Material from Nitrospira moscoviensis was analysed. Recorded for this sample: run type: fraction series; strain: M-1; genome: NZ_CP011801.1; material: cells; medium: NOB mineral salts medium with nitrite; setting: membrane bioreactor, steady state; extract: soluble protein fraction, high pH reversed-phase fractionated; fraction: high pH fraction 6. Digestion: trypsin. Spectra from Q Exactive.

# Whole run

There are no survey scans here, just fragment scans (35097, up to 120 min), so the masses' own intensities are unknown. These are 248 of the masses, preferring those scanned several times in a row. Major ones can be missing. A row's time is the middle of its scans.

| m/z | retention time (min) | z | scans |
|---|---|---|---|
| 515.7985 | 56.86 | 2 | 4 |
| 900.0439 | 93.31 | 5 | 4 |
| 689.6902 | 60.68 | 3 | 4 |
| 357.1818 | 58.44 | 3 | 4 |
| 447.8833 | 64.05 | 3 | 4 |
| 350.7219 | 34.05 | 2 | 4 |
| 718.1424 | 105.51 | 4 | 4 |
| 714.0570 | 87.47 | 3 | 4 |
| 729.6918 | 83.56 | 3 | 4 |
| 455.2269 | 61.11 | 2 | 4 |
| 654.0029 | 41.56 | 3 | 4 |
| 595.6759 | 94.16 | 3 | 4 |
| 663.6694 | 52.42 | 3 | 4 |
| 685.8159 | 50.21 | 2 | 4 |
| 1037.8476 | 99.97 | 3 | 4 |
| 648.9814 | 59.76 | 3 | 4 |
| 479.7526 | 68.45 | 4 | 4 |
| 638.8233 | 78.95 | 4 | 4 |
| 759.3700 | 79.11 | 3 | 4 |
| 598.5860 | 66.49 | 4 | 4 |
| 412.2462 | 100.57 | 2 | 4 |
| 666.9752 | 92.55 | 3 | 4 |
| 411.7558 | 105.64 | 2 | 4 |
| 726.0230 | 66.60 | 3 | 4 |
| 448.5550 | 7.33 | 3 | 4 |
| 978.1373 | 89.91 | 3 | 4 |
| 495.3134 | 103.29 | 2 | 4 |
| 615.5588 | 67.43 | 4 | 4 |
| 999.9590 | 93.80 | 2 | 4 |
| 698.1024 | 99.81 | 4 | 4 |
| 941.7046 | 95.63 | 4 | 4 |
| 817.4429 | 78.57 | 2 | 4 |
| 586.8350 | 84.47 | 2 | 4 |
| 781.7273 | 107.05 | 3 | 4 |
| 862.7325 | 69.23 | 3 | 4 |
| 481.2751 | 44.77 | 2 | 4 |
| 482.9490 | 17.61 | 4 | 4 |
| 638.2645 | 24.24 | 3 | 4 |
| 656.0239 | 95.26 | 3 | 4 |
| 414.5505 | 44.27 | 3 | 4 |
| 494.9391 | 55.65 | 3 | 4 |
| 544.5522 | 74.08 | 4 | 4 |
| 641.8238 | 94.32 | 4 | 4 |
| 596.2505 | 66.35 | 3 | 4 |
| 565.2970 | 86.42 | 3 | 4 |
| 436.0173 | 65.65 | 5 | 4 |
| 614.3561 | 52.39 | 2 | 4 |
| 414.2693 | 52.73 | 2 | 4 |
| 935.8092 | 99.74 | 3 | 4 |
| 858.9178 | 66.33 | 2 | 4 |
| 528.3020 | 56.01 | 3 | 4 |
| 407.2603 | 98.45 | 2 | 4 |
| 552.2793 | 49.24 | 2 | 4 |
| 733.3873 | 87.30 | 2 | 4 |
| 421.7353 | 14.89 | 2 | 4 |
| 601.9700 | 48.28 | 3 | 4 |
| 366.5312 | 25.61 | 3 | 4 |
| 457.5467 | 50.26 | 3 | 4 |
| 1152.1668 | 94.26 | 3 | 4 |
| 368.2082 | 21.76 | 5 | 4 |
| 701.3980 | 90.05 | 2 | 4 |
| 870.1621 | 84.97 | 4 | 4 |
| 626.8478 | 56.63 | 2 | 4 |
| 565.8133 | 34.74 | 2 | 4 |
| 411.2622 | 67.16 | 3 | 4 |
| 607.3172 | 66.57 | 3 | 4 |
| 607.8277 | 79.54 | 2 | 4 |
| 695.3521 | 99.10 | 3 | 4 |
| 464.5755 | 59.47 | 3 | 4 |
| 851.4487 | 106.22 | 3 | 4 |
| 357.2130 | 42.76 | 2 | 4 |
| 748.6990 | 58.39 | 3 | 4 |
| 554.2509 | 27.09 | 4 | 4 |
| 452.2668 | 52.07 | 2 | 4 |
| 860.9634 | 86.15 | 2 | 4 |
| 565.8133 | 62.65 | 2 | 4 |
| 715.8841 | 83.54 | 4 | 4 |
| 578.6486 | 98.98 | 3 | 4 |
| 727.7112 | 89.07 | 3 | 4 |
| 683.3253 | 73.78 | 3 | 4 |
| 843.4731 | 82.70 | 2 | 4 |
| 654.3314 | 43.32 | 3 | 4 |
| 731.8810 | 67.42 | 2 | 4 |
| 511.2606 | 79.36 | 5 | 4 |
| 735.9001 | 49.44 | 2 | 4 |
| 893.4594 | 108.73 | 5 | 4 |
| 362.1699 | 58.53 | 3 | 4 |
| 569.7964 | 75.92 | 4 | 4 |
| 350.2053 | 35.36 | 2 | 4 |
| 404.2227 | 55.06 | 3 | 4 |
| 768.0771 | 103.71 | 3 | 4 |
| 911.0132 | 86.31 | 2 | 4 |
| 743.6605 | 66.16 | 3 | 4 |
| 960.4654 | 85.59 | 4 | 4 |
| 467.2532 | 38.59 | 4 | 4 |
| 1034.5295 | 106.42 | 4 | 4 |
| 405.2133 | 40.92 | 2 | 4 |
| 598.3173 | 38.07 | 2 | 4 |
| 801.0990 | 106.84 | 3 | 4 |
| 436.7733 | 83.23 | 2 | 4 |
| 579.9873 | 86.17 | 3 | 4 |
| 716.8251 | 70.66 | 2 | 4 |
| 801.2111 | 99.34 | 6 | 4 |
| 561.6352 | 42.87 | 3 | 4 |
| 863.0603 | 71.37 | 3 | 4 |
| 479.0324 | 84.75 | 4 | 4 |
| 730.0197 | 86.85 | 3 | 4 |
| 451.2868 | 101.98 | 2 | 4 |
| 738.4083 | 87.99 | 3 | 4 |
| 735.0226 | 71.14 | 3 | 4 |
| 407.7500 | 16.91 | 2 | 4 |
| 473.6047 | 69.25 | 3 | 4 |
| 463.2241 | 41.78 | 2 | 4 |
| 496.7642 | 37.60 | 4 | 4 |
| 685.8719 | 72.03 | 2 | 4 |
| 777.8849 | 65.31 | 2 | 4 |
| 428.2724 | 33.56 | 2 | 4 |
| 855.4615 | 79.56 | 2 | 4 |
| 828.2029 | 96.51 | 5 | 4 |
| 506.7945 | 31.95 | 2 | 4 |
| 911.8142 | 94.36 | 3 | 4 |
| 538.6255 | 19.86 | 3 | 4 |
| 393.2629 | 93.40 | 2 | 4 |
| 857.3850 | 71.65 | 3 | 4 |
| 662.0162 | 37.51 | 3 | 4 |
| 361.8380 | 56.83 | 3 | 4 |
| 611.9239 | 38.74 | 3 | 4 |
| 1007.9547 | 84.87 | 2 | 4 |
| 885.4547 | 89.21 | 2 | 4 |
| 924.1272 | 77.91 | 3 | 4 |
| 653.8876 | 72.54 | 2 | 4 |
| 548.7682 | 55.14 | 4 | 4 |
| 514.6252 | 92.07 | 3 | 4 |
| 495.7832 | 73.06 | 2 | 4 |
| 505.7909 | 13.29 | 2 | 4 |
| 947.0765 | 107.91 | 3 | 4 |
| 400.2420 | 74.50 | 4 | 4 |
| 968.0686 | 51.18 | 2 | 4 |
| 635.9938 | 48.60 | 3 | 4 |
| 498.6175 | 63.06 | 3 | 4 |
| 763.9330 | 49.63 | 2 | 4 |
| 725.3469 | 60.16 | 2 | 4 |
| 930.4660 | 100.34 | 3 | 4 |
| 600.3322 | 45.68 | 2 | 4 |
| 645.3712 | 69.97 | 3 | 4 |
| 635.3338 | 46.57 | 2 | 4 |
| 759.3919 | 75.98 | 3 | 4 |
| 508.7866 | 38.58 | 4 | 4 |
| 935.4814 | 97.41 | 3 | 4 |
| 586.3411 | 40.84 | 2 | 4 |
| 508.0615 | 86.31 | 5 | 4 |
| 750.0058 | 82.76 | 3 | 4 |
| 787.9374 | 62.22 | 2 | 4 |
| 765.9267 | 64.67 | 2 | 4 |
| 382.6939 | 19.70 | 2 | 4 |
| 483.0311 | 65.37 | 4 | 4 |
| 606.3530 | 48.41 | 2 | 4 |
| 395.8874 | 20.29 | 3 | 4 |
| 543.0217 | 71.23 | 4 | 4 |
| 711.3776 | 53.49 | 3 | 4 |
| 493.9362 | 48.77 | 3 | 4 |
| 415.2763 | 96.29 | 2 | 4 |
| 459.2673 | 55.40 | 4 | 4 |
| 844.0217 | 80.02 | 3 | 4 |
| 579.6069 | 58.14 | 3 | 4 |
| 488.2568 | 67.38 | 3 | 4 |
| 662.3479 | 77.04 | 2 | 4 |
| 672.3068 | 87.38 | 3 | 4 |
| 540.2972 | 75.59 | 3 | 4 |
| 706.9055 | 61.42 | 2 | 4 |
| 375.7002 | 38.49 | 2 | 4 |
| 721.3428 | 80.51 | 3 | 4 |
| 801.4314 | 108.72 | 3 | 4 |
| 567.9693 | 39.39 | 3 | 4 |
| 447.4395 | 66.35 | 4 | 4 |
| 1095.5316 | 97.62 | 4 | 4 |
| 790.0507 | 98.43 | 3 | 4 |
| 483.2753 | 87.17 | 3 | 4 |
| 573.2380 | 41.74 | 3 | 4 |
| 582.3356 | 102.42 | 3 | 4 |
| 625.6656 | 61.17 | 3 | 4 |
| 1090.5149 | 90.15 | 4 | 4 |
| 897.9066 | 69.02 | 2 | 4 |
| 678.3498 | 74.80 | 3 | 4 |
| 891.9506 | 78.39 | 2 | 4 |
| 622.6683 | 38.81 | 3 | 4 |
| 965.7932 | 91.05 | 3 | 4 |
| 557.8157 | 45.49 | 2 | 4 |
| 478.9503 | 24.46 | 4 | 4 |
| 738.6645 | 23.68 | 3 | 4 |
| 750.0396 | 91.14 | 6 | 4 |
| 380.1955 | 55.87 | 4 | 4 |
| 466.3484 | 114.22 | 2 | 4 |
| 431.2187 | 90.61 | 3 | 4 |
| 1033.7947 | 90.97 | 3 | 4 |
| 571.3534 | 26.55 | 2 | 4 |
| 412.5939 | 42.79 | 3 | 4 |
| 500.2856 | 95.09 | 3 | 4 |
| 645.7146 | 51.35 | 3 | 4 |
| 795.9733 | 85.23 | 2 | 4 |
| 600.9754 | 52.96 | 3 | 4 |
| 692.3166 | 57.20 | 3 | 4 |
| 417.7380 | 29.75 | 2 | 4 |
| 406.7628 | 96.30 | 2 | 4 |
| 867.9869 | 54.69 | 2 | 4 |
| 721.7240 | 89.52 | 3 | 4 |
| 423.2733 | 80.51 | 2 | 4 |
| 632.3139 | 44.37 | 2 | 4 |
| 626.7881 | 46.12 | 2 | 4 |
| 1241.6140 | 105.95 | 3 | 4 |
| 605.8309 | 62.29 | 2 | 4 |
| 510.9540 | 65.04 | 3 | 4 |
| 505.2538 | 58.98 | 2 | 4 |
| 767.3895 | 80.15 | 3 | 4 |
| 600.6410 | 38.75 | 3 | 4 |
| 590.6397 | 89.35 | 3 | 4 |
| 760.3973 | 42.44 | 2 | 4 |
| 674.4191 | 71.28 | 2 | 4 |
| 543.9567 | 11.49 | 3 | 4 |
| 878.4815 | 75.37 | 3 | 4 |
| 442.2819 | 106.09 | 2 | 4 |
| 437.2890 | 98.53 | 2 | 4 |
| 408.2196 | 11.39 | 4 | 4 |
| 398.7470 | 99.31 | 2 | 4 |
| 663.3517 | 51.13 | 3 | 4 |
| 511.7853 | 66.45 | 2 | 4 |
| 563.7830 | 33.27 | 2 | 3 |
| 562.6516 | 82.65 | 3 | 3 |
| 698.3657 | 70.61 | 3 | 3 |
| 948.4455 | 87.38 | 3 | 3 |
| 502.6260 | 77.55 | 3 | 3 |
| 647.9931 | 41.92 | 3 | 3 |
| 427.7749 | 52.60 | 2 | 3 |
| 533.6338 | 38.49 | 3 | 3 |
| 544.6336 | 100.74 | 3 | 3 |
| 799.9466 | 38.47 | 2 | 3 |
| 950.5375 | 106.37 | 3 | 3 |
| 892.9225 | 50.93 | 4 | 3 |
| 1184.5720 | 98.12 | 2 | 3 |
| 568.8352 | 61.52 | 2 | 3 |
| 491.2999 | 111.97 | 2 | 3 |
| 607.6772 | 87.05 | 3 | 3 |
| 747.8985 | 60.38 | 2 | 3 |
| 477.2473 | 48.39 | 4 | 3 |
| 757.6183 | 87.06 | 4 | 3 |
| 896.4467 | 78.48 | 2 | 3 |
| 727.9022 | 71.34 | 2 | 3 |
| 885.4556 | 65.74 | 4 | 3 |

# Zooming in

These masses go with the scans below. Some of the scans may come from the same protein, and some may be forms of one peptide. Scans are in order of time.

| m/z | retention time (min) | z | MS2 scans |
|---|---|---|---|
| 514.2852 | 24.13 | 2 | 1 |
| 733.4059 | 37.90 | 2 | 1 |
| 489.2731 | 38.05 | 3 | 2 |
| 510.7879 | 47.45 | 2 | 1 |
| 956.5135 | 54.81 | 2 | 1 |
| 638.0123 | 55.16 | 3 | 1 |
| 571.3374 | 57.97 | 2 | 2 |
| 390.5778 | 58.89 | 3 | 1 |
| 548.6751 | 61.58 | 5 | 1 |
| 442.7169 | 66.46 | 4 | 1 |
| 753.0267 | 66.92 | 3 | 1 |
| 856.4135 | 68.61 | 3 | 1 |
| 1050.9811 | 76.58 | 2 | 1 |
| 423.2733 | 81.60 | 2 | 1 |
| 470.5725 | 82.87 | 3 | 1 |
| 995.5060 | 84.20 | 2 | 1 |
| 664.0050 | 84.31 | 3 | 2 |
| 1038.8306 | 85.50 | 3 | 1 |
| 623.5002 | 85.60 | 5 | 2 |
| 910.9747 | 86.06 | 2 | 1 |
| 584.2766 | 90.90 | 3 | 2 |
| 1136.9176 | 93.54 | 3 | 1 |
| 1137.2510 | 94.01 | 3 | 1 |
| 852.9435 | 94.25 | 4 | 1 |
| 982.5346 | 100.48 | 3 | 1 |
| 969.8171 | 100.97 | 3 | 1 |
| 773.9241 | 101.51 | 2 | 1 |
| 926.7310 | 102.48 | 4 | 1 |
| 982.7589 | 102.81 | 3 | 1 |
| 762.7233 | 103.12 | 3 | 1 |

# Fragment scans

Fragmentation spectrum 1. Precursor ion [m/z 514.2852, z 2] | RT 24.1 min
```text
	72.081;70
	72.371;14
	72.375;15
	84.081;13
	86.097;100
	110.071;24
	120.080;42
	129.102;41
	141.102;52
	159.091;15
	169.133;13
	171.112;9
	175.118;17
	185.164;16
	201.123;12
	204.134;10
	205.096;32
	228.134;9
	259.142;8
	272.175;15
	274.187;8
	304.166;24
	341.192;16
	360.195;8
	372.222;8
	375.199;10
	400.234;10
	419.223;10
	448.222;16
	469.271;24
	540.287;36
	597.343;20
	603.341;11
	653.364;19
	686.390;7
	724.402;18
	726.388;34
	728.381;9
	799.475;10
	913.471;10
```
Candidates, best first:
1. FGVAIAGAHGK, 99%
From: UDP-N-acetylmuramate--L-alanine ligase (murC, A0A0K2G878)
Peak assignments: {"y2": 204.13, "y3": 341.19, "y6": 540.29, "y7": 653.36, "y8": 724.40, "b2": 205.10, "b3": 304.17, "b4": 375.20, "y1-H2O": 129.10, "internal VA": 171.11, "internal GVA": 228.13, "imm(V)": 72.08, "imm(K-NH3)": 84.08, "imm(L/I)": 86.10, "imm(H)": 110.07, "imm(F)": 120.08}

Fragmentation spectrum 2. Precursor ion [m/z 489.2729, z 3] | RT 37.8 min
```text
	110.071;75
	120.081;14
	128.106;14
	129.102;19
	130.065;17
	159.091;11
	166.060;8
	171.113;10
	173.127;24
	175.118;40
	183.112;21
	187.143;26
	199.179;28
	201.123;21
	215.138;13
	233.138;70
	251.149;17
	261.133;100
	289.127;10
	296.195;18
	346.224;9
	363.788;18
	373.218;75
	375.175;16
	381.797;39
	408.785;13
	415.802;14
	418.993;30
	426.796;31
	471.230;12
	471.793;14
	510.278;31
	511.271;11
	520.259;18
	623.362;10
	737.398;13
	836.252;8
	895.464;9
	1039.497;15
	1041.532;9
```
Candidates, best first:
1. VTILGSGTNLHPTR, 99%
From: Putative Ribonuclease Z (NITMOv2_0470, A0A0K2G7H4)
Peak assignments: {"y1": 175.12, "y3": 373.22, "y4": 510.28, "y5": 623.36, "y6": 737.40, "y8": 895.46, "y10++": 520.26, "b2": 201.12, "y10-H2O++": 511.27, "b2-H2O": 183.11, "b3-H2O": 296.20, "a2": 173.13, "imm(H)": 110.07}

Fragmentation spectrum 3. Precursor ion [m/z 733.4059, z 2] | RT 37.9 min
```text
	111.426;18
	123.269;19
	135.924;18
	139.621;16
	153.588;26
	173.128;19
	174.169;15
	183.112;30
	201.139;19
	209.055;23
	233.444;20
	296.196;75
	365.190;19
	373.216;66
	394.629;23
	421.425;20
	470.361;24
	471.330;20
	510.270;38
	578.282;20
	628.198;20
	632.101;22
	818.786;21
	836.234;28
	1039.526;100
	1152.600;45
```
Candidates, best first:
1. VTILGSGTNLHPTR, 90%
From: Putative Ribonuclease Z (NITMOv2_0470, A0A0K2G7H4)
Peak assignments: {"y3": 373.22, "y4": 510.27, "y10": 1039.53, "y11": 1152.60, "b2-H2O": 183.11, "b3-H2O": 296.20, "a2": 173.13, "internal NLH": 365.19}

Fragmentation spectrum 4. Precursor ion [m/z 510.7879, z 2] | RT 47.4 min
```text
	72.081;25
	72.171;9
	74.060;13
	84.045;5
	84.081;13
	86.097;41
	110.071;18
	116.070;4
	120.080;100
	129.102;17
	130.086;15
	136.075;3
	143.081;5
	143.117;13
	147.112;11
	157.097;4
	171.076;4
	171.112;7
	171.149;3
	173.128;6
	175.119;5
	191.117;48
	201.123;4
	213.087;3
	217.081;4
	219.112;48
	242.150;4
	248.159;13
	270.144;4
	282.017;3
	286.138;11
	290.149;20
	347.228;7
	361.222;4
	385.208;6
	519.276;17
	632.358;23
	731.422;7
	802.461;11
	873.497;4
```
Candidates, best first:
1. FAAVLGDVTK, 99%
From: Segregation and condensation protein B (scpB, A0A0K2G9Y9)
Peak assignments: {"y1": 147.11, "y2": 248.16, "y3": 347.23, "y5": 519.28, "y6": 632.36, "y7": 731.42, "y8": 802.46, "y9": 873.50, "b2": 219.11, "b3": 290.15, "y1-H2O": 129.10, "y1-NH3": 130.09, "a2": 191.12, "internal AA": 143.08, "internal AV-CO": 143.12, "internal AV": 171.11, "internal VT-CO": 173.13, "internal VT": 201.12, "internal AAV": 242.15, "internal LGD": 286.14, "internal VLGD": 385.21, "imm(V)": 72.08, "imm(T)": 74.06, "imm(K-NH3)": 84.08, "imm(L/I)": 86.10, "imm(F)": 120.08}

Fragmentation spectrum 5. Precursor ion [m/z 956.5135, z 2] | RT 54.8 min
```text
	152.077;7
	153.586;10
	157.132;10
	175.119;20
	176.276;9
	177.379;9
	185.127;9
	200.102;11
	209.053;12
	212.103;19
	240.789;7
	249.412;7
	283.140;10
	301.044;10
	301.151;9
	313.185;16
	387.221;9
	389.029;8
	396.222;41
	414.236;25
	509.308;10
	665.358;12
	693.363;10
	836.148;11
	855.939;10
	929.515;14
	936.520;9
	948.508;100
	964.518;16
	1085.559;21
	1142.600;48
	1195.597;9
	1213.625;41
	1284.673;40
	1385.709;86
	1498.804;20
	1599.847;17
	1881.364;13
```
Candidates, best first:
1. LAQTITAAGHPSVTFIER, 99%
From: UDP-N-acetylmuramate--L-alanine ligase (murC, A0A0K2G878)
Peak assignments: {"y1": 175.12, "y5": 665.36, "y8": 948.51, "y9": 1085.56, "y10": 1142.60, "y11": 1213.63, "y12": 1284.67, "y13": 1385.71, "y13++": 693.36, "y14": 1498.80, "y15": 1599.85, "b2": 185.13, "b3": 313.19, "b4": 414.24, "b10": 964.52, "y16-NH3++": 855.94, "b4-H2O": 396.22, "b5-H2O": 509.31, "a2": 157.13, "a10": 936.52, "internal AQ": 200.10, "internal AQT-H2O": 283.14, "internal AQT": 301.15, "internal TITA": 387.22}

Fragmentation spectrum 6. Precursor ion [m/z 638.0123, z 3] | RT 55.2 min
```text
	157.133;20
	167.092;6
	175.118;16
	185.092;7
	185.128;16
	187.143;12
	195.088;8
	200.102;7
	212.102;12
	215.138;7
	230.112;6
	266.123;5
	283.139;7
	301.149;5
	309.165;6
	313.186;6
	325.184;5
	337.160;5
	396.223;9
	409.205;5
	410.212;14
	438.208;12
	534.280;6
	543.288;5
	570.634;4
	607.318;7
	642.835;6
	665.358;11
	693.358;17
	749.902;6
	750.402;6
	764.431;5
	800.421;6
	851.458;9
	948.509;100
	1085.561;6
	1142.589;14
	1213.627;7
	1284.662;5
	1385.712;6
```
Same neutral mass as scan 5, in a different charge state and at about the same time. Recurring here: that scan's y5, y8, y9, y10, y11, y12, y13 and y13++.
Candidates, best first:
1. LAQTITAAGHPSVTFIER, 99%
From: UDP-N-acetylmuramate--L-alanine ligase (murC, A0A0K2G878)
Peak assignments: {"y1": 175.12, "y5": 665.36, "y6": 764.43, "y7": 851.46, "y8": 948.51, "y9": 1085.56, "y9++": 543.29, "y10": 1142.59, "y11": 1213.63, "y11++": 607.32, "y12": 1284.66, "y12++": 642.84, "y13": 1385.71, "y13++": 693.36, "y14++": 749.90, "y15++": 800.42, "b2": 185.13, "b3": 313.19, "y9-H2O++": 534.28, "b4-H2O": 396.22, "a2": 157.13, "internal GH-CO": 167.09, "internal PS": 185.09, "internal TI-CO": 187.14, "internal GH": 195.09, "internal AQ": 200.10, "internal QT-H2O": 212.10, "internal TI": 215.14, "internal QT": 230.11, "internal AGH": 266.12, "internal AQT-H2O": 283.14, "internal AQT": 301.15, "internal AAGH": 337.16, "y14++ M+1": 750.40}

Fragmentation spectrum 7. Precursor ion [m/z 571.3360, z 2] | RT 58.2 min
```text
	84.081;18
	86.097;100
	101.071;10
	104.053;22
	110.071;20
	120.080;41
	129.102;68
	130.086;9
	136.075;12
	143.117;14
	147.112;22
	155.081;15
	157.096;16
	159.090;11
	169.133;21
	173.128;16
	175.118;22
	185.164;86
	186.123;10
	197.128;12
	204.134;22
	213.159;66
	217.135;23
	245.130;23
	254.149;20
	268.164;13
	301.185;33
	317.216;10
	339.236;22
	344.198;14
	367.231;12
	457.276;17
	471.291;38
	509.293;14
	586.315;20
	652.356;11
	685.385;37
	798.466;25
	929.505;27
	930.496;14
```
Candidates, best first:
1. VLMLVEGVGPK, 98%
From: DNA 3'-5' helicase (NITMOv2_1186, A0A0K2G9J8)
Peak assignments: {"y1": 147.11, "y3": 301.19, "y6": 586.32, "y8": 798.47, "y9": 929.51, "b2": 213.16, "b3": 344.20, "b4": 457.28, "b6": 685.39, "y1-H2O": 129.10, "y1-NH3": 130.09, "a2": 185.16, "internal GP": 155.08, "internal GV": 157.10, "internal LM-CO": 217.14, "internal LM": 245.13, "internal VGP": 254.15, "imm(K-NH3)": 84.08, "imm(L/I)": 86.10, "imm(M)": 104.05}

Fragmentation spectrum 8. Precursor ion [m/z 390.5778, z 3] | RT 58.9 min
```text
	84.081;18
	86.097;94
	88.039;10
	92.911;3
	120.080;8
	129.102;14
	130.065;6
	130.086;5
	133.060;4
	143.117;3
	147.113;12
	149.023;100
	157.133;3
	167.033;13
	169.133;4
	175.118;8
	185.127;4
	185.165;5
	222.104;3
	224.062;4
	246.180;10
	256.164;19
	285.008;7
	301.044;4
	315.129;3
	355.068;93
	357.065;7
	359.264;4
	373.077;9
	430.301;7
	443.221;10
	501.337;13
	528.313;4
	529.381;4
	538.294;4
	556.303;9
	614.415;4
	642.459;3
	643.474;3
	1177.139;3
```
Candidates, best first:
1. KAQDLLAALVK, 99%
From: DNA 3'-5' helicase (NITMOv2_1186, A0A0K2G9J8)
Peak assignments: {"y1": 147.11, "y2": 246.18, "y3": 359.26, "y4": 430.30, "y5": 501.34, "y6": 614.42, "b4": 443.22, "b5": 556.30, "y1-H2O": 129.10, "y1-NH3": 130.09, "b5-H2O": 538.29, "a5": 528.31, "internal LAA": 256.16, "internal AQD": 315.13, "imm(K-NH3)": 84.08, "imm(L/I)": 86.10, "imm(D)": 88.04}

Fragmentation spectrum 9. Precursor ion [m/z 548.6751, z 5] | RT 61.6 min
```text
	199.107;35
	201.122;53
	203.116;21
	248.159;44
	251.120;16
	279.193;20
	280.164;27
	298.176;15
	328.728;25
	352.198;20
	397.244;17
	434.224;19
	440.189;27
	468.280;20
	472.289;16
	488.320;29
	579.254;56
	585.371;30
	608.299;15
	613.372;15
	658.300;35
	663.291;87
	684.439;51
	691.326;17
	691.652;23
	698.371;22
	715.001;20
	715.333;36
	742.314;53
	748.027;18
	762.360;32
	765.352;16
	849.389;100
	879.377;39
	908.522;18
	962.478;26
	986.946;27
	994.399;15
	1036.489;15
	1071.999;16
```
Candidates, best first:
1. LSPTVVAVTNLDREHLDHYGSMER, 90%
From: UDP-N-acetylmuramate--L-alanine ligase (murC, A0A0K2G878)
Peak assignments: {"y5": 579.25, "y6": 742.31, "y7": 879.38, "y7++": 440.19, "y8": 994.40, "y12++": 765.35, "y16++": 986.95, "y16+++": 658.30, "y17++": 1036.49, "y17+++": 691.33, "y18++": 1072.00, "y18+++": 715.00, "y19+++": 748.03, "b2": 201.12, "b3": 298.18, "b3-H2O": 280.16, "internal PTVV": 397.24, "internal PTVVA": 468.28, "y18+++ M+1": 715.33}
Probable second peptide in the scan: VLKFPVISVNDADTK [z=3] - y2 248.16, y4 434.22, b4 488.32, b5 585.37, y6 663.29, b6 684.44, y7 762.36, y8 849.39, y9 962.48

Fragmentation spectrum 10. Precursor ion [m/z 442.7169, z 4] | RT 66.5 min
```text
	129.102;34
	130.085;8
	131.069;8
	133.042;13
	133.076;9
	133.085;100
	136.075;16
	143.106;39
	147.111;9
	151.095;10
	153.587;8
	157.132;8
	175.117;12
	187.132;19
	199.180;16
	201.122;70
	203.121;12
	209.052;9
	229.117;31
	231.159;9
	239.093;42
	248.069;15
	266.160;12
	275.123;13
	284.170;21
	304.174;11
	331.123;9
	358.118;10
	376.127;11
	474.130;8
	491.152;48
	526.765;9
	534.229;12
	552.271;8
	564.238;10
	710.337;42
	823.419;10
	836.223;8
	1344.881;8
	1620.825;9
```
Candidates, best first:
1. C[Carbamidomethyl]SQDLLDLIGTMHHK, 99%
From: PqqD family protein (NITMOv2_2451, A0A0K2GDB8)
Peak assignments: {"y1": 147.11, "y2": 284.17, "y4": 552.27, "y6": 710.34, "y7": 823.42, "b2": 248.07, "b3": 376.13, "b4": 491.15, "y1-H2O": 129.10, "y1-NH3": 130.09, "y2-H2O": 266.16, "b3-H2O": 358.12, "b4-NH3": 474.13, "a1": 133.04, "internal SQD": 331.12}

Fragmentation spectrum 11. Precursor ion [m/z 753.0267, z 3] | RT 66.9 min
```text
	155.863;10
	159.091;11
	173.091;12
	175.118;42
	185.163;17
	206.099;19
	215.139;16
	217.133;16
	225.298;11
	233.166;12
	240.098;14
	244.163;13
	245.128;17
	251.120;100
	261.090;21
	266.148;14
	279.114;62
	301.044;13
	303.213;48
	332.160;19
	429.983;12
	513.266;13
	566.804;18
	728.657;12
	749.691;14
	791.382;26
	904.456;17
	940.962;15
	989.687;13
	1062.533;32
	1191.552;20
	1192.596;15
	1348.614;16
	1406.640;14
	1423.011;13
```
Candidates, best first:
1. MFVPFSAANTEGTIVC[Carbamidomethyl]NDKR, 90%
From: Lipoprotein (NITMOv2_0832, A0A0K2G9J0)
Peak assignments: {"y1": 175.12, "y2": 303.21, "y6": 791.38, "y7": 904.46, "y9": 1062.53, "b2": 279.11, "a2": 251.12, "internal TI": 215.14, "internal PF-CO": 217.13, "internal PF": 245.13, "internal PFS": 332.16}

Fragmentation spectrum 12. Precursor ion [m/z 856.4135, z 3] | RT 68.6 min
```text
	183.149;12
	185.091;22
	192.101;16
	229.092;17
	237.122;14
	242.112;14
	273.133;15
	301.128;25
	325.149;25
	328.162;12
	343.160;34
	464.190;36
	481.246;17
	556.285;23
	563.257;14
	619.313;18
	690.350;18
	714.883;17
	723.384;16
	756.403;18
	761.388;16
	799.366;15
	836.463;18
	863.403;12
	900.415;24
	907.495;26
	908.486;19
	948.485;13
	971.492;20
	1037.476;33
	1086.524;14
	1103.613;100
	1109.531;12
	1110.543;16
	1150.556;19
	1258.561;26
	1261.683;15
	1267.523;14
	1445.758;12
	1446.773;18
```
Candidates, best first:
1. QLTTAHNNVMVVGDDSQSIYAFR at M+1, 90%
From: DNA 3'-5' helicase (NITMOv2_1186, A0A0K2G9J8)
Peak assignments: {"y4": 556.29, "y6": 756.40, "y8": 971.49, "y9": 1086.52, "y11": 1258.56, "b10": 1110.54, "b8-NH3": 863.40, "b9-H2O++": 481.25}

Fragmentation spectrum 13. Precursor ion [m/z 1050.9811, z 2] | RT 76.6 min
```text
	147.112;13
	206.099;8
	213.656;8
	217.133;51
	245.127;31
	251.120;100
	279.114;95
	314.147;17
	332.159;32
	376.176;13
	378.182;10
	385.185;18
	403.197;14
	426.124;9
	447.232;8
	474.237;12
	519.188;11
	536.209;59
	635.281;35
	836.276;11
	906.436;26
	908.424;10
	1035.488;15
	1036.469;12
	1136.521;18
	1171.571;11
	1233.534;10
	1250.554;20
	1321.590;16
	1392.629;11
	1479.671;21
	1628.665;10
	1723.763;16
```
Relative to scan 11, this peptide measures about 156.11 Da lighter. Shared peaks include scan 11's b2. Moved by the same mass: that scan's y6 to 635.28 (y5 here), y9 to 906.44 (y8 here).
Candidates, best first:
1. MFVPFSAANTEGTIVC[Carbamidomethyl]NDK, 99%
From: Lipoprotein (NITMOv2_0832, A0A0K2G9J0)
Peak assignments: {"y1": 147.11, "y3": 376.18, "y4": 536.21, "y5": 635.28, "y8": 906.44, "y9": 1035.49, "y10": 1136.52, "y11": 1250.55, "y12": 1321.59, "y13": 1392.63, "y14": 1479.67, "y16": 1723.76, "b2": 279.11, "b3": 378.18, "y4-NH3": 519.19, "y11-NH3": 1233.53, "a2": 251.12, "internal PF-CO": 217.13, "internal PF": 245.13, "internal PFS-H2O": 314.15, "internal PFS": 332.16, "internal PFSA": 403.20, "internal TIVC[Carbamidomethyl]": 474.24}

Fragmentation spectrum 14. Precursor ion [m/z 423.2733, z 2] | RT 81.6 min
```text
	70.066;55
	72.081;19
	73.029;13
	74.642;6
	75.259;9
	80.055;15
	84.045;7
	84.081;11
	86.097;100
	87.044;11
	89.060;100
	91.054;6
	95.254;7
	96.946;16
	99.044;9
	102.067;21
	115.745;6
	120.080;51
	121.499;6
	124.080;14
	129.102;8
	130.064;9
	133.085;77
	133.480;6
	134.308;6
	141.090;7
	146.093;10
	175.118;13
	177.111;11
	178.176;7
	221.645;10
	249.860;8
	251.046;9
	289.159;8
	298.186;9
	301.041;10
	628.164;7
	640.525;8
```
Candidates, best first: no confident match

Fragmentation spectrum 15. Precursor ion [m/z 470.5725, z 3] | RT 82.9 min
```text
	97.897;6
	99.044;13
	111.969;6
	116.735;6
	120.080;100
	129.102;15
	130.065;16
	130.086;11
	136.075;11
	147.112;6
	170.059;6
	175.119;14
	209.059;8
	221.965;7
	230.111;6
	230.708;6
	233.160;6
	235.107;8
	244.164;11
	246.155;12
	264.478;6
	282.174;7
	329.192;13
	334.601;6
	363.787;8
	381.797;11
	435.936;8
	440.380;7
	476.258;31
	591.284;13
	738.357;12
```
Candidates, best first:
1. TDQTLLFDFGPR, 90%
From: Putative Ribonuclease Z (NITMOv2_0470, A0A0K2G7H4)
Peak assignments: {"y1": 175.12, "y3": 329.19, "y4": 476.26, "y5": 591.28, "y6": 738.36, "internal QT": 230.11, "imm(F)": 120.08}

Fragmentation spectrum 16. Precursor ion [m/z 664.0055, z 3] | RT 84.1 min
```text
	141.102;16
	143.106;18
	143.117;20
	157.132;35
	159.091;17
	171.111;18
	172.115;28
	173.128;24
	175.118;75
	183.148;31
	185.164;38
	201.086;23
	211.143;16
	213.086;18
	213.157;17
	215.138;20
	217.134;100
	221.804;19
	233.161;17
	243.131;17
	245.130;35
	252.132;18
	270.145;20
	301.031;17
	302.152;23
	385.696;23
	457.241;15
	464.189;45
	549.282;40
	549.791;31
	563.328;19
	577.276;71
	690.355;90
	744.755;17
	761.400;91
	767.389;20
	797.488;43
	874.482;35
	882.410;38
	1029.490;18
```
Candidates, best first:
1. MIGVSNVSAEQLALLC[Carbamidomethyl]ER, 90%
From: Putative 2,5-diketo-D-gluconic acid reductase (NITMOv2_2022, A0A0K2GC65)
Peak assignments: {"y1": 175.12, "y3": 464.19, "y4": 577.28, "y5": 690.36, "y6": 761.40, "y7": 874.48, "b2": 245.13, "b3": 302.15, "a2": 217.13, "internal IG-CO": 143.12, "internal IG": 171.11, "internal AE": 201.09}

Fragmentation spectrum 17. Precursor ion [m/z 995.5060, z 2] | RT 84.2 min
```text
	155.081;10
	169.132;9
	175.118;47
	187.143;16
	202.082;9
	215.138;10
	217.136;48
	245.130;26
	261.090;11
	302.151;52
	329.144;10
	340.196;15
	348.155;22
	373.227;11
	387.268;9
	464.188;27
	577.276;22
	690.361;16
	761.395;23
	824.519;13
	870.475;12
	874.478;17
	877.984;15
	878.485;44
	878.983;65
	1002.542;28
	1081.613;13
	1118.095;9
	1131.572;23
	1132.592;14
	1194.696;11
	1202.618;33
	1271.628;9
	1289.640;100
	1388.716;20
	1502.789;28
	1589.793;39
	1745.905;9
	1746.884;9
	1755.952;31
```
Same neutral mass as scan 16, at another charge and at about the same time. The peaks in common include scan 16's b2, b3, y1, y3, y4, y5, y6 and y7.
Candidates, best first:
1. MIGVSNVSAEQLALLC[Carbamidomethyl]ER, 99%
From: Putative 2,5-diketo-D-gluconic acid reductase (NITMOv2_2022, A0A0K2GC65)
Peak assignments: {"y1": 175.12, "y3": 464.19, "y4": 577.28, "y5": 690.36, "y6": 761.40, "y7": 874.48, "y8": 1002.54, "y9": 1131.57, "y10": 1202.62, "y11": 1289.64, "y12": 1388.72, "y13": 1502.79, "y14": 1589.79, "y16": 1745.91, "b2": 245.13, "b3": 302.15, "y11-H2O": 1271.63, "a2": 217.14, "internal SN": 202.08, "internal AEQ": 329.14}

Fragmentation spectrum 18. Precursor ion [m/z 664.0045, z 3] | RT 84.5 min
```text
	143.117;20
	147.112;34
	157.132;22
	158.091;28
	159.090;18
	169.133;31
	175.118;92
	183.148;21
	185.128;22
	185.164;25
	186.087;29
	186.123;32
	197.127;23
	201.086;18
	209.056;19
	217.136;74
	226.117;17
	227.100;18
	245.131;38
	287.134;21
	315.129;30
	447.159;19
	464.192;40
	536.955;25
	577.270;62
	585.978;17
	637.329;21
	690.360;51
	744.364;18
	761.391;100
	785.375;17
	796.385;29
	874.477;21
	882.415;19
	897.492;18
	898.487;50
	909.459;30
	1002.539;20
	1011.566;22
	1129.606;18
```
Same precursor as scan 16 and at about the same time. Recurring here: that scan's b2, y1, y3, y4, y5, y6 and y7.
Candidates, best first:
1. MIGVSNVSAEQLALLC[Carbamidomethyl]ER, 90%
From: Putative 2,5-diketo-D-gluconic acid reductase (NITMOv2_2022, A0A0K2GC65)
Peak assignments: {"y1": 175.12, "y3": 464.19, "y4": 577.27, "y5": 690.36, "y6": 761.39, "y7": 874.48, "y8": 1002.54, "b2": 245.13, "y1-NH3": 158.09, "y2-NH3": 287.13, "y3-NH3": 447.16, "y6-NH3": 744.36, "a2": 217.14, "internal LA-CO": 157.13, "internal LA": 185.13, "internal AE": 201.09}

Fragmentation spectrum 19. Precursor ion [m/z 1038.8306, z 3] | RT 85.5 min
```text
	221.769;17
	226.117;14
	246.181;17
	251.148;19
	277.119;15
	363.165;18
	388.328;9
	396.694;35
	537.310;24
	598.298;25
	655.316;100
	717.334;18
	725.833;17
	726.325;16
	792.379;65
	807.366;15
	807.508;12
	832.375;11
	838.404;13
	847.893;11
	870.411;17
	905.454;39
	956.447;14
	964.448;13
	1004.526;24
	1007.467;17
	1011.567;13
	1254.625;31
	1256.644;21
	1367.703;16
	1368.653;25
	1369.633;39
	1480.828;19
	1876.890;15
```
Candidates, best first:
1. QSFESSLAHLHTEYLDSYVLHGPYYR at M+2, 90%
From: Putative 2,5-diketo-D-gluconic acid reductase (NITMOv2_2022, A0A0K2GC65)
Peak assignments: {"y4": 598.30, "y5": 655.32, "y6": 792.38, "y6++": 396.69, "y7": 905.45, "y8": 1004.53, "y10": 1254.63, "y11": 1369.63, "b3": 363.17, "b8-H2O": 832.38, "b13-NH3++": 725.83, "b14-NH3++": 807.37, "b17-H2O++": 964.45, "internal HL": 251.15, "internal FE": 277.12}

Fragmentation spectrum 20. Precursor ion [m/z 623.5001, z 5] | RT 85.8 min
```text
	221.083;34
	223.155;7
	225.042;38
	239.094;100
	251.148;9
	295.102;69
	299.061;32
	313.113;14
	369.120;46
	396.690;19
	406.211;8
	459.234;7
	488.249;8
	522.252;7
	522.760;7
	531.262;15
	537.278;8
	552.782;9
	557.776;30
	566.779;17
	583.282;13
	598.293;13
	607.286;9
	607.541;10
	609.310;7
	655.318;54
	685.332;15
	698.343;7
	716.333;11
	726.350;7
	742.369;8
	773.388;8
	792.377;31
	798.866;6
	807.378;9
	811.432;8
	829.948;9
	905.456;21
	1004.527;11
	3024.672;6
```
Candidates, best first:
1. QSFESSLAHLHTEYLDSYVLHGPYYR at M+1, 60%
2. anything else, 40%
From: Putative 2,5-diketo-D-gluconic acid reductase (NITMOv2_2022, A0A0K2GC65), if the peptide is right
Peak assignments: {"y4": 598.29, "y5": 655.32, "y6": 792.38, "y6++": 396.69, "y7": 905.46, "y8": 1004.53, "y11++": 685.33}

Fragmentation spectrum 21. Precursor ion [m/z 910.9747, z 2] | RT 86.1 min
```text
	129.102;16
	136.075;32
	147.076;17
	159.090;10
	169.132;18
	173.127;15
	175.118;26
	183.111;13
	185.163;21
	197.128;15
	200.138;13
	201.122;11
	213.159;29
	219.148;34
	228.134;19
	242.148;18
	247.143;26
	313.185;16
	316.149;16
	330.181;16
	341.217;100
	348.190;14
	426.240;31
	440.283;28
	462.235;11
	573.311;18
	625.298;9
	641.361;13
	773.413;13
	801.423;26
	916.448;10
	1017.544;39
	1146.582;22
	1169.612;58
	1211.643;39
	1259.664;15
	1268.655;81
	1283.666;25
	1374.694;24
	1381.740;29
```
Candidates, best first:
1. FVTVDLEGYRPGGIGLQ, 99%
From: Asparagine synthetase domain-containing protein (NITMOv2_4178, A0A0K2GHW5)
Peak assignments: {"y1": 147.08, "y7": 641.36, "y10": 1017.54, "y11": 1146.58, "y12": 1259.66, "y13": 1374.69, "b2": 247.14, "b3": 348.19, "y2-H2O": 242.15, "b3-H2O": 330.18, "a2": 219.15, "internal GGI": 228.13, "internal TVD": 316.15, "imm(Y)": 136.08}
Probable second peptide in the scan: VIQVIGPVVDVEFPPGR [z=2] - y1 175.12, b2 213.16, b3 341.22, b4 440.28, y5 573.31, y7 801.42, y8 916.45, y11 1211.64, y12 1268.66, y13 1381.74

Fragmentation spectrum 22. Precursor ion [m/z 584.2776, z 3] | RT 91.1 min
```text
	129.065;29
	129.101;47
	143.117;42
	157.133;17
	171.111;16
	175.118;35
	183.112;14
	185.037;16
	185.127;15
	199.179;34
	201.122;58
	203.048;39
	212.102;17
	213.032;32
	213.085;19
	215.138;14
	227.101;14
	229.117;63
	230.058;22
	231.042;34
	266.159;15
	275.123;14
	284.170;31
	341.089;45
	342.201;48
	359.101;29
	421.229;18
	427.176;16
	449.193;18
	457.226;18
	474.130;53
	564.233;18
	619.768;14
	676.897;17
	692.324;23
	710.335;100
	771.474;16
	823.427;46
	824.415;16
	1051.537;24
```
Against scan 10, this peptide measures about 17.03 Da lighter. Recurring here: that scan's y2, y6 and y7. Moved by the same mass: scan 10's b2 to 231.04, b3 to 359.10, b4 to 474.13.
Candidates, best first:
1. C[Pyro-carbamidomethyl]SQDLLDLIGTMHHK, 70%
2. anything else, 30%
From: PqqD family protein (NITMOv2_2451, A0A0K2GDB8), if the peptide is right
Peak assignments: {"y2": 284.17, "y3": 421.23, "y6": 710.34, "y7": 823.43, "y9": 1051.54, "b2": 231.04, "b3": 359.10, "b4": 474.13, "y1-H2O": 129.10, "y2-H2O": 266.16, "y6-H2O": 692.32, "b2-H2O": 213.03, "b3-H2O": 341.09, "a2": 203.05, "internal IG-CO": 143.12, "internal IG": 171.11, "internal DL-CO": 201.12, "internal DL": 229.12, "internal HH": 275.12, "internal DLL": 342.20, "internal GTMH": 427.18, "internal DLLD": 457.23}

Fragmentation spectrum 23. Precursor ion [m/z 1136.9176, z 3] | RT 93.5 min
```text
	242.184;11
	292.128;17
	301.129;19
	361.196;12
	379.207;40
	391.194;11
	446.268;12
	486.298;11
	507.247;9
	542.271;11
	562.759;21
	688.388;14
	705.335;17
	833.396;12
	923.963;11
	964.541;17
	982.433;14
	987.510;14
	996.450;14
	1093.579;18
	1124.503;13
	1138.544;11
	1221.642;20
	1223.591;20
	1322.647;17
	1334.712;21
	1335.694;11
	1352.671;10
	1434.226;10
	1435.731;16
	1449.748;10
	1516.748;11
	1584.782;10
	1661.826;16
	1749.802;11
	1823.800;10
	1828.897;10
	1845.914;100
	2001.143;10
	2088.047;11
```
Candidates, best first:
1. LQHYYQYQVVLKPSPDDIQELYLESLAR, 99%
From: Glycine--tRNA ligase alpha subunit (glyQ, A0A0K2GF60)
Peak assignments: {"y4": 446.27, "y6": 688.39, "y8": 964.54, "y9": 1093.58, "y10": 1221.64, "y11": 1334.71, "y12": 1449.75, "y14": 1661.83, "y16": 1845.91, "y17++": 987.51, "y24++": 1434.23, "b3": 379.21, "b4": 542.27, "b5": 705.34, "b6": 833.40, "b7": 996.45, "b8": 1124.50, "b8++": 562.76, "b9": 1223.59, "b10": 1322.65, "b11": 1435.73, "y16-NH3": 1828.90, "b3-H2O": 361.20, "b22-NH3++": 1352.67, "b25-H2O++": 1516.75, "internal LK": 242.18, "internal YQ": 292.13, "internal HY": 301.13, "internal YQV": 391.19}

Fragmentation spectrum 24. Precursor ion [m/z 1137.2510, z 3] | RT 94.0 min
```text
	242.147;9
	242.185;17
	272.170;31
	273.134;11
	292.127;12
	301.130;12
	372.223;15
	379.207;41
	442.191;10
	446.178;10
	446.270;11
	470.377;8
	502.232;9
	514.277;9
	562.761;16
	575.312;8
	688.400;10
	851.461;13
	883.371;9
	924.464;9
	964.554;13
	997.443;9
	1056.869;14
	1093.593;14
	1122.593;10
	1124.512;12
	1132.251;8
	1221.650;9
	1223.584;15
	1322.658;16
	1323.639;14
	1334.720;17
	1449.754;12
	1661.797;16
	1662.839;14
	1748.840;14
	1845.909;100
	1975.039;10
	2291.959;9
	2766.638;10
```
Candidates, best first:
1. LQHYYQYQVVLKPSPDDIQELYLESLAR at M+1, 99%
From: Glycine--tRNA ligase alpha subunit (glyQ, A0A0K2GF60)
Peak assignments: {"y4": 446.27, "y5": 575.31, "y6": 688.40, "y7": 851.46, "y8": 964.55, "y9": 1093.59, "y10": 1221.65, "y11": 1334.72, "y12": 1449.75, "y15": 1748.84, "y16": 1845.91, "b2": 242.15, "b3": 379.21, "b8": 1124.51, "b8++": 562.76, "b9": 1223.58, "b10": 1322.66, "internal LK": 242.19, "internal HY-CO": 273.13, "internal YQ": 292.13, "internal HY": 301.13}

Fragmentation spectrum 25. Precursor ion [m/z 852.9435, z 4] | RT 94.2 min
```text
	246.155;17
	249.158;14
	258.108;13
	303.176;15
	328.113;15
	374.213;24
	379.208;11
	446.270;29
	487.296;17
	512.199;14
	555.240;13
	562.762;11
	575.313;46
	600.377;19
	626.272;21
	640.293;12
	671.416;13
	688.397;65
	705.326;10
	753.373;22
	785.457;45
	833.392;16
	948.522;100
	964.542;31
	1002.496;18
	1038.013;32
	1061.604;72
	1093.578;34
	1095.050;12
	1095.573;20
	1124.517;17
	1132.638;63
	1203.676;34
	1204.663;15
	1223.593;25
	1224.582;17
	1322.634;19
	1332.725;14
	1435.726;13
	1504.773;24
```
The same neutral mass as scan 23, at another charge. Shared peaks include that scan's b8++, b9, b10, b11, y4, y6, y8 and y9.
Candidates, best first:
1. LQHYYQYQVVLKPSPDDIQELYLESLAR, 90%
From: Glycine--tRNA ligase alpha subunit (glyQ, A0A0K2GF60)
Peak assignments: {"y2": 246.16, "y4": 446.27, "y5": 575.31, "y6": 688.40, "y8": 964.54, "y9": 1093.58, "b3": 379.21, "b5": 705.33, "b6": 833.39, "b8": 1124.52, "b8++": 562.76, "b9": 1223.59, "b10": 1322.63, "b11": 1435.73, "b17++": 1038.01, "internal PDD": 328.11, "internal PSPDD": 512.20}

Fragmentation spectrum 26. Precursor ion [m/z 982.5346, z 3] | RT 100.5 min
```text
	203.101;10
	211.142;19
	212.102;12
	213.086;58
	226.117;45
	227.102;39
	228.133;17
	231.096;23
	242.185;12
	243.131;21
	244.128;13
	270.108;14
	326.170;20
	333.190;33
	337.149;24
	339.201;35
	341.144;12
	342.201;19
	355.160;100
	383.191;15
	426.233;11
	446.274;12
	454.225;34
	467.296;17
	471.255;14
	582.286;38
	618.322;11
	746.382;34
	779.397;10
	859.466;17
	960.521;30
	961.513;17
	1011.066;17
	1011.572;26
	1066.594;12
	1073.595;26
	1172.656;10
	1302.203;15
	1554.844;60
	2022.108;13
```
Candidates, best first:
1. ETLPEQVQPQLKPGDLVLTLGAGDIWK, 90%
From: UDP-N-acetylmuramate--L-alanine ligase (murC, A0A0K2G878)
Peak assignments: {"y2": 333.19, "y3": 446.27, "y5": 618.32, "y7": 746.38, "y8": 859.47, "y9": 960.52, "y10": 1073.60, "y11": 1172.66, "y15": 1554.84, "y19++": 1011.07, "b2": 231.10, "y20-NH3++": 1066.59, "b2-H2O": 213.09, "b3-H2O": 326.17, "b7-H2O": 779.40, "a2": 203.10, "internal PGD": 270.11, "internal PEQ-H2O": 337.15, "internal PQL": 339.20, "internal PEQ": 355.16, "internal PGDL": 383.19, "internal PEQV": 454.23, "internal PQLK": 467.30, "internal PEQVQ": 582.29, "y19++ M+1": 1011.57}

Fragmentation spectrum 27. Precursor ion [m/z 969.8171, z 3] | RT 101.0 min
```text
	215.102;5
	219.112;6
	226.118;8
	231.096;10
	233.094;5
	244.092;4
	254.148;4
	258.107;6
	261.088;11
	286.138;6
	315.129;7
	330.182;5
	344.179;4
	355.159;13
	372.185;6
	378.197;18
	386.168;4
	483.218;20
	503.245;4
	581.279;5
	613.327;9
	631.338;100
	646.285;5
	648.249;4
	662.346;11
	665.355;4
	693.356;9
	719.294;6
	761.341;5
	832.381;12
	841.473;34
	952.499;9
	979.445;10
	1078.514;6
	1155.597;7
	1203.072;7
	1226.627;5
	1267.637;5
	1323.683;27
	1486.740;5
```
Candidates, best first:
1. AFDQADALFVTEIYPAGEQPIPGVSGSK, 90%
From: UDP-N-acetylmuramate--L-alanine ligase (murC, A0A0K2G878)
Peak assignments: {"y4": 378.20, "y7": 631.34, "y9": 841.47, "y12": 1155.60, "y13": 1226.63, "y14": 1323.68, "y14++": 662.35, "y15": 1486.74, "b2": 219.11, "b7": 719.29, "b8": 832.38, "b9": 979.45, "b10": 1078.51, "y7-H2O": 613.33, "y10-NH3": 952.50, "internal QP": 226.12, "internal TE": 231.10, "internal DQ": 244.09, "internal PGV": 254.15, "internal EQ": 258.11, "internal DQA": 315.13, "internal TEI": 344.18, "internal EQP": 355.16, "internal QADA": 386.17, "internal PAGEQ": 483.22, "internal EIYP": 503.25}

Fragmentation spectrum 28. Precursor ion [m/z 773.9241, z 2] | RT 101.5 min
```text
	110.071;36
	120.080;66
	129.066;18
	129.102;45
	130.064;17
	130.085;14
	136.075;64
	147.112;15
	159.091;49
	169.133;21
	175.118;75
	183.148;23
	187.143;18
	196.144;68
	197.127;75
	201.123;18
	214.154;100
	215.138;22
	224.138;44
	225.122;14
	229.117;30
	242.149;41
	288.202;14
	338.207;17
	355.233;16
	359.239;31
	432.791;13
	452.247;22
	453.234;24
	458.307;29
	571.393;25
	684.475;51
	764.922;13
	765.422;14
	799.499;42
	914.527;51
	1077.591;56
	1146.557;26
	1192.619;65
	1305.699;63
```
Candidates, best first:
1. QLLDYDDLLVALR, 99%
From: DNA 3'-5' helicase (NITMOv2_1186, A0A0K2G9J8)
Peak assignments: {"y1": 175.12, "y2": 288.20, "y3": 359.24, "y4": 458.31, "y5": 571.39, "y6": 684.48, "y7": 799.50, "y8": 914.53, "y9": 1077.59, "y10": 1192.62, "y11": 1305.70, "b2": 242.15, "b3": 355.23, "b2-H2O": 224.14, "b2-NH3": 225.12, "b3-NH3": 338.21, "b4-H2O": 452.25, "b4-NH3": 453.23, "a2": 214.15, "prec-H2O++": 764.92, "internal LD-CO": 201.12, "internal LD": 229.12, "imm(Y)": 136.08, "prec-H2O++ M+1": 765.42}

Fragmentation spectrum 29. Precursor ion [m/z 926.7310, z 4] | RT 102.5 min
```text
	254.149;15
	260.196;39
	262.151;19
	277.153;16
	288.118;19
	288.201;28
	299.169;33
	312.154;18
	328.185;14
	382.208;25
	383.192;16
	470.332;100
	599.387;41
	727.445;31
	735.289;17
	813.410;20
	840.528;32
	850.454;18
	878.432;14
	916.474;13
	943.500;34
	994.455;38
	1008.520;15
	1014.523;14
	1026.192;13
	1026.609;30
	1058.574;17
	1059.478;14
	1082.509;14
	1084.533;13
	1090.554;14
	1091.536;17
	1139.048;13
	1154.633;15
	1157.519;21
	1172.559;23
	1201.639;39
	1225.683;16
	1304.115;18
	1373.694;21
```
Candidates, best first:
1. NLADTLESLSGAGEVRPAEQVNHIYEYYLPILK at M+1, 60%
2. anything else, 40%
From: DNA 3'-5' helicase (NITMOv2_1186, A0A0K2G9J8), if the peptide is right
Peak assignments: {"y2": 260.20, "y4": 470.33, "y9": 1201.64, "y24++": 1373.69, "b3": 299.17, "b12": 1172.56, "internal ADT": 288.12}

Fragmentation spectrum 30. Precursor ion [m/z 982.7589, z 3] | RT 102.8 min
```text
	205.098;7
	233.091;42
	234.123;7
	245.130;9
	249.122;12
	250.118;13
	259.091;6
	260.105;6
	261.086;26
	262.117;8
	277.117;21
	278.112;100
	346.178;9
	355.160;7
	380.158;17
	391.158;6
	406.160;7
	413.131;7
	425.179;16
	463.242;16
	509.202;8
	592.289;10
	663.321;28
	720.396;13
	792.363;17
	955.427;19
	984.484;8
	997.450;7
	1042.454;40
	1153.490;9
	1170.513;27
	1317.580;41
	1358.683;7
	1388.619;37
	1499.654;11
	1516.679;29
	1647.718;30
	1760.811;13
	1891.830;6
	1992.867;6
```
Candidates, best first:
1. YNFEEGDVTMLMQAFQSYEAEC[Carbamidomethyl]KR, 99%
From: Glycine--tRNA ligase alpha subunit (glyQ, A0A0K2GF60)
Peak assignments: {"y3": 463.24, "y4": 592.29, "y5": 663.32, "y6": 792.36, "y7": 955.43, "y8": 1042.45, "y9": 1170.51, "y10": 1317.58, "y11": 1388.62, "y12": 1516.68, "y13": 1647.72, "y14": 1760.81, "y15": 1891.83, "y16": 1992.87, "b2": 278.11, "b3": 425.18, "y9-NH3": 1153.49, "y12-NH3": 1499.65, "b2-H2O": 260.11, "b2-NH3": 261.09, "a2": 250.12, "internal NF-CO": 234.12, "internal ML": 245.13, "internal FE-CO": 249.12, "internal EE": 259.09, "internal NF": 262.12, "internal FE": 277.12, "internal TML": 346.18, "internal NFE": 391.16, "internal FEE": 406.16}

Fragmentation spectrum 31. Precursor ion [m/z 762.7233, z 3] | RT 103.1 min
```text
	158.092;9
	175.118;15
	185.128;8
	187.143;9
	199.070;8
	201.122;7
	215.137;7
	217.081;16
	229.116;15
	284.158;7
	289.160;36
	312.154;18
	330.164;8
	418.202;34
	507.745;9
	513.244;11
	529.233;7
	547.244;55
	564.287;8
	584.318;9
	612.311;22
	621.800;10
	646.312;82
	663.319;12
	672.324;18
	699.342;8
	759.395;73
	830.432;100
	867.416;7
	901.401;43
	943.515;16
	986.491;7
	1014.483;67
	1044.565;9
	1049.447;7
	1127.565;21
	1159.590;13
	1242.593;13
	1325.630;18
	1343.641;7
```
Candidates, best first:
1. FLDHVSSDLLDTLALVEEGGR, 99%
From: DNA 3'-5' helicase (NITMOv2_1186, A0A0K2G9J8)
Peak assignments: {"y1": 175.12, "y3": 289.16, "y4": 418.20, "y5": 547.24, "y6": 646.31, "y7": 759.40, "y8": 830.43, "y9": 943.52, "y10": 1044.57, "y11": 1159.59, "b4": 513.24, "b5": 612.31, "b6": 699.34, "b8": 901.40, "b9": 1014.48, "b9++": 507.75, "b10": 1127.57, "b10++": 564.29, "b11": 1242.59, "b11++": 621.80, "b12": 1343.64, "b12++": 672.32, "y1-NH3": 158.09, "y5-H2O": 529.23, "b12-H2O": 1325.63, "b12-H2O++": 663.32, "a5": 584.32, "a9": 986.49, "internal LA": 185.13, "internal TL-CO": 187.14, "internal DT-H2O": 199.07, "internal LD-CO": 201.12, "internal TL": 215.14, "internal DT": 217.08, "internal LD": 229.12, "internal LDT-H2O": 312.15, "internal LDT": 330.16}

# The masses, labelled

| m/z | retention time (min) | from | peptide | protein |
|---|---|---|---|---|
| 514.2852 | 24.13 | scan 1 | FGVAIAGAHGK | murC |
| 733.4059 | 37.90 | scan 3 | VTILGSGTNLHPTR | Putative Ribonuclease Z (A0A0K2G7H4) |
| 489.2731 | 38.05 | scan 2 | VTILGSGTNLHPTR | Putative Ribonuclease Z (A0A0K2G7H4) |
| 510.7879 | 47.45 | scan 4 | FAAVLGDVTK | scpB |
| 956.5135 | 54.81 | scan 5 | LAQTITAAGHPSVTFIER | murC |
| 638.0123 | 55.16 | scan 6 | LAQTITAAGHPSVTFIER | murC |
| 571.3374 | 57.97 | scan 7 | VLMLVEGVGPK | DNA 3'-5' helicase (A0A0K2G9J8) |
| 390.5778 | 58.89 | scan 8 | KAQDLLAALVK | DNA 3'-5' helicase (A0A0K2G9J8) |
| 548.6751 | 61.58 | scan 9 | LSPTVVAVTNLDREHLDHYGSMER | murC |
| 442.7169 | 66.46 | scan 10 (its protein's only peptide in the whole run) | C[Carbamidomethyl]SQDLLDLIGTMHHK | PqqD family protein (A0A0K2GDB8) (rests on one peptide) |
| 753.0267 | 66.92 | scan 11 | MFVPFSAANTEGTIVC[Carbamidomethyl]NDKR | Lipoprotein (A0A0K2G9J0) |
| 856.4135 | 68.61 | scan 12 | QLTTAHNNVMVVGDDSQSIYAFR at M+1 | DNA 3'-5' helicase (A0A0K2G9J8) |
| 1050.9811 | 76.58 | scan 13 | MFVPFSAANTEGTIVC[Carbamidomethyl]NDK | Lipoprotein (A0A0K2G9J0) |
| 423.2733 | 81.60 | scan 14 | unlabelled | - |
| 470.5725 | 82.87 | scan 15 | TDQTLLFDFGPR | Putative Ribonuclease Z (A0A0K2G7H4) |
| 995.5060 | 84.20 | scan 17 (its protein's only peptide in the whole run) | MIGVSNVSAEQLALLC[Carbamidomethyl]ER | Putative 2,5-diketo-D-gluconic acid reductase (A0A0K2GC65) (rests on one peptide) |
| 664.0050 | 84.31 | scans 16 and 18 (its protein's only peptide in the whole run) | MIGVSNVSAEQLALLC[Carbamidomethyl]ER | Putative 2,5-diketo-D-gluconic acid reductase (A0A0K2GC65) (rests on one peptide) |
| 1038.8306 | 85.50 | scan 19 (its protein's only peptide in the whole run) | QSFESSLAHLHTEYLDSYVLHGPYYR at M+2 | Putative 2,5-diketo-D-gluconic acid reductase (A0A0K2GC65) (rests on one peptide) |
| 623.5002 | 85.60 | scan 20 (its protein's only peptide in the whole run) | QSFESSLAHLHTEYLDSYVLHGPYYR at M+1 (uncertain) | Putative 2,5-diketo-D-gluconic acid reductase (A0A0K2GC65), if the peptide is right (rests on one peptide) |
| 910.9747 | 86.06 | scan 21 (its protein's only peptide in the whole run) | FVTVDLEGYRPGGIGLQ | Asparagine synthetase domain-containing protein (A0A0K2GHW5) (rests on one peptide) |
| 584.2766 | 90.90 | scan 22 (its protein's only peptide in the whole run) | C[Pyro-carbamidomethyl]SQDLLDLIGTMHHK (uncertain) | PqqD family protein (A0A0K2GDB8), if the peptide is right (rests on one peptide) |
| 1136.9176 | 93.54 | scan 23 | LQHYYQYQVVLKPSPDDIQELYLESLAR | glyQ |
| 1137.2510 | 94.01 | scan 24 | LQHYYQYQVVLKPSPDDIQELYLESLAR at M+1 | glyQ |
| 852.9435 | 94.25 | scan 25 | LQHYYQYQVVLKPSPDDIQELYLESLAR | glyQ |
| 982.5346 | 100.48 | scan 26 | ETLPEQVQPQLKPGDLVLTLGAGDIWK | murC |
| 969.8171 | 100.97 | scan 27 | AFDQADALFVTEIYPAGEQPIPGVSGSK | murC |
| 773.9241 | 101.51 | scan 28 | QLLDYDDLLVALR | DNA 3'-5' helicase (A0A0K2G9J8) |
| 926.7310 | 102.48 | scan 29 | NLADTLESLSGAGEVRPAEQVNHIYEYYLPILK at M+1 (uncertain) | DNA 3'-5' helicase (A0A0K2G9J8), if the peptide is right |
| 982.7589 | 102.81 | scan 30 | YNFEEGDVTMLMQAFQSYEAEC[Carbamidomethyl]KR | glyQ |
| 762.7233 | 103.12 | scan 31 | FLDHVSSDLLDTLALVEEGGR | DNA 3'-5' helicase (A0A0K2G9J8) |

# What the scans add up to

- Scans 1, 5, 6, 9, 26 and 27: 5 peptides of UDP-N-acetylmuramate--L-alanine ligase (murC, A0A0K2G878). These scans cover residues 142-152, 207-230, 413-458 and 460-486 of its 499 residues.
- Scans 2, 3 and 15: 2 peptides of Putative Ribonuclease Z (NITMOv2_0470, A0A0K2G7H4). These scans cover residues 4-17 and 26-37 of its 252 residues.
- Scans 7, 8, 12, 28 and 31: 5 peptides of DNA 3'-5' helicase (NITMOv2_1186, A0A0K2G9J8). These scans cover residues 211-223, 261-283, 436-457 and 644-664 of its 672 residues. Scan 29 may belong here too.
- Scans 11 and 13: 2 peptides of Lipoprotein (NITMOv2_0832, A0A0K2G9J0). These scans cover residues 60-79 of its 117 residues.
- Scans 16, 17, 18 and 19: 2 peptides of Putative 2,5-diketo-D-gluconic acid reductase (NITMOv2_2022, A0A0K2GC65). These scans cover residues 101-126 and 151-168 of its 279 residues. Scan 20 may belong here too.
- Scans 23, 24, 25 and 30: 2 peptides of Glycine--tRNA ligase alpha subunit (glyQ, A0A0K2GF60). These scans cover residues 71-98 and 199-222 of its 307 residues.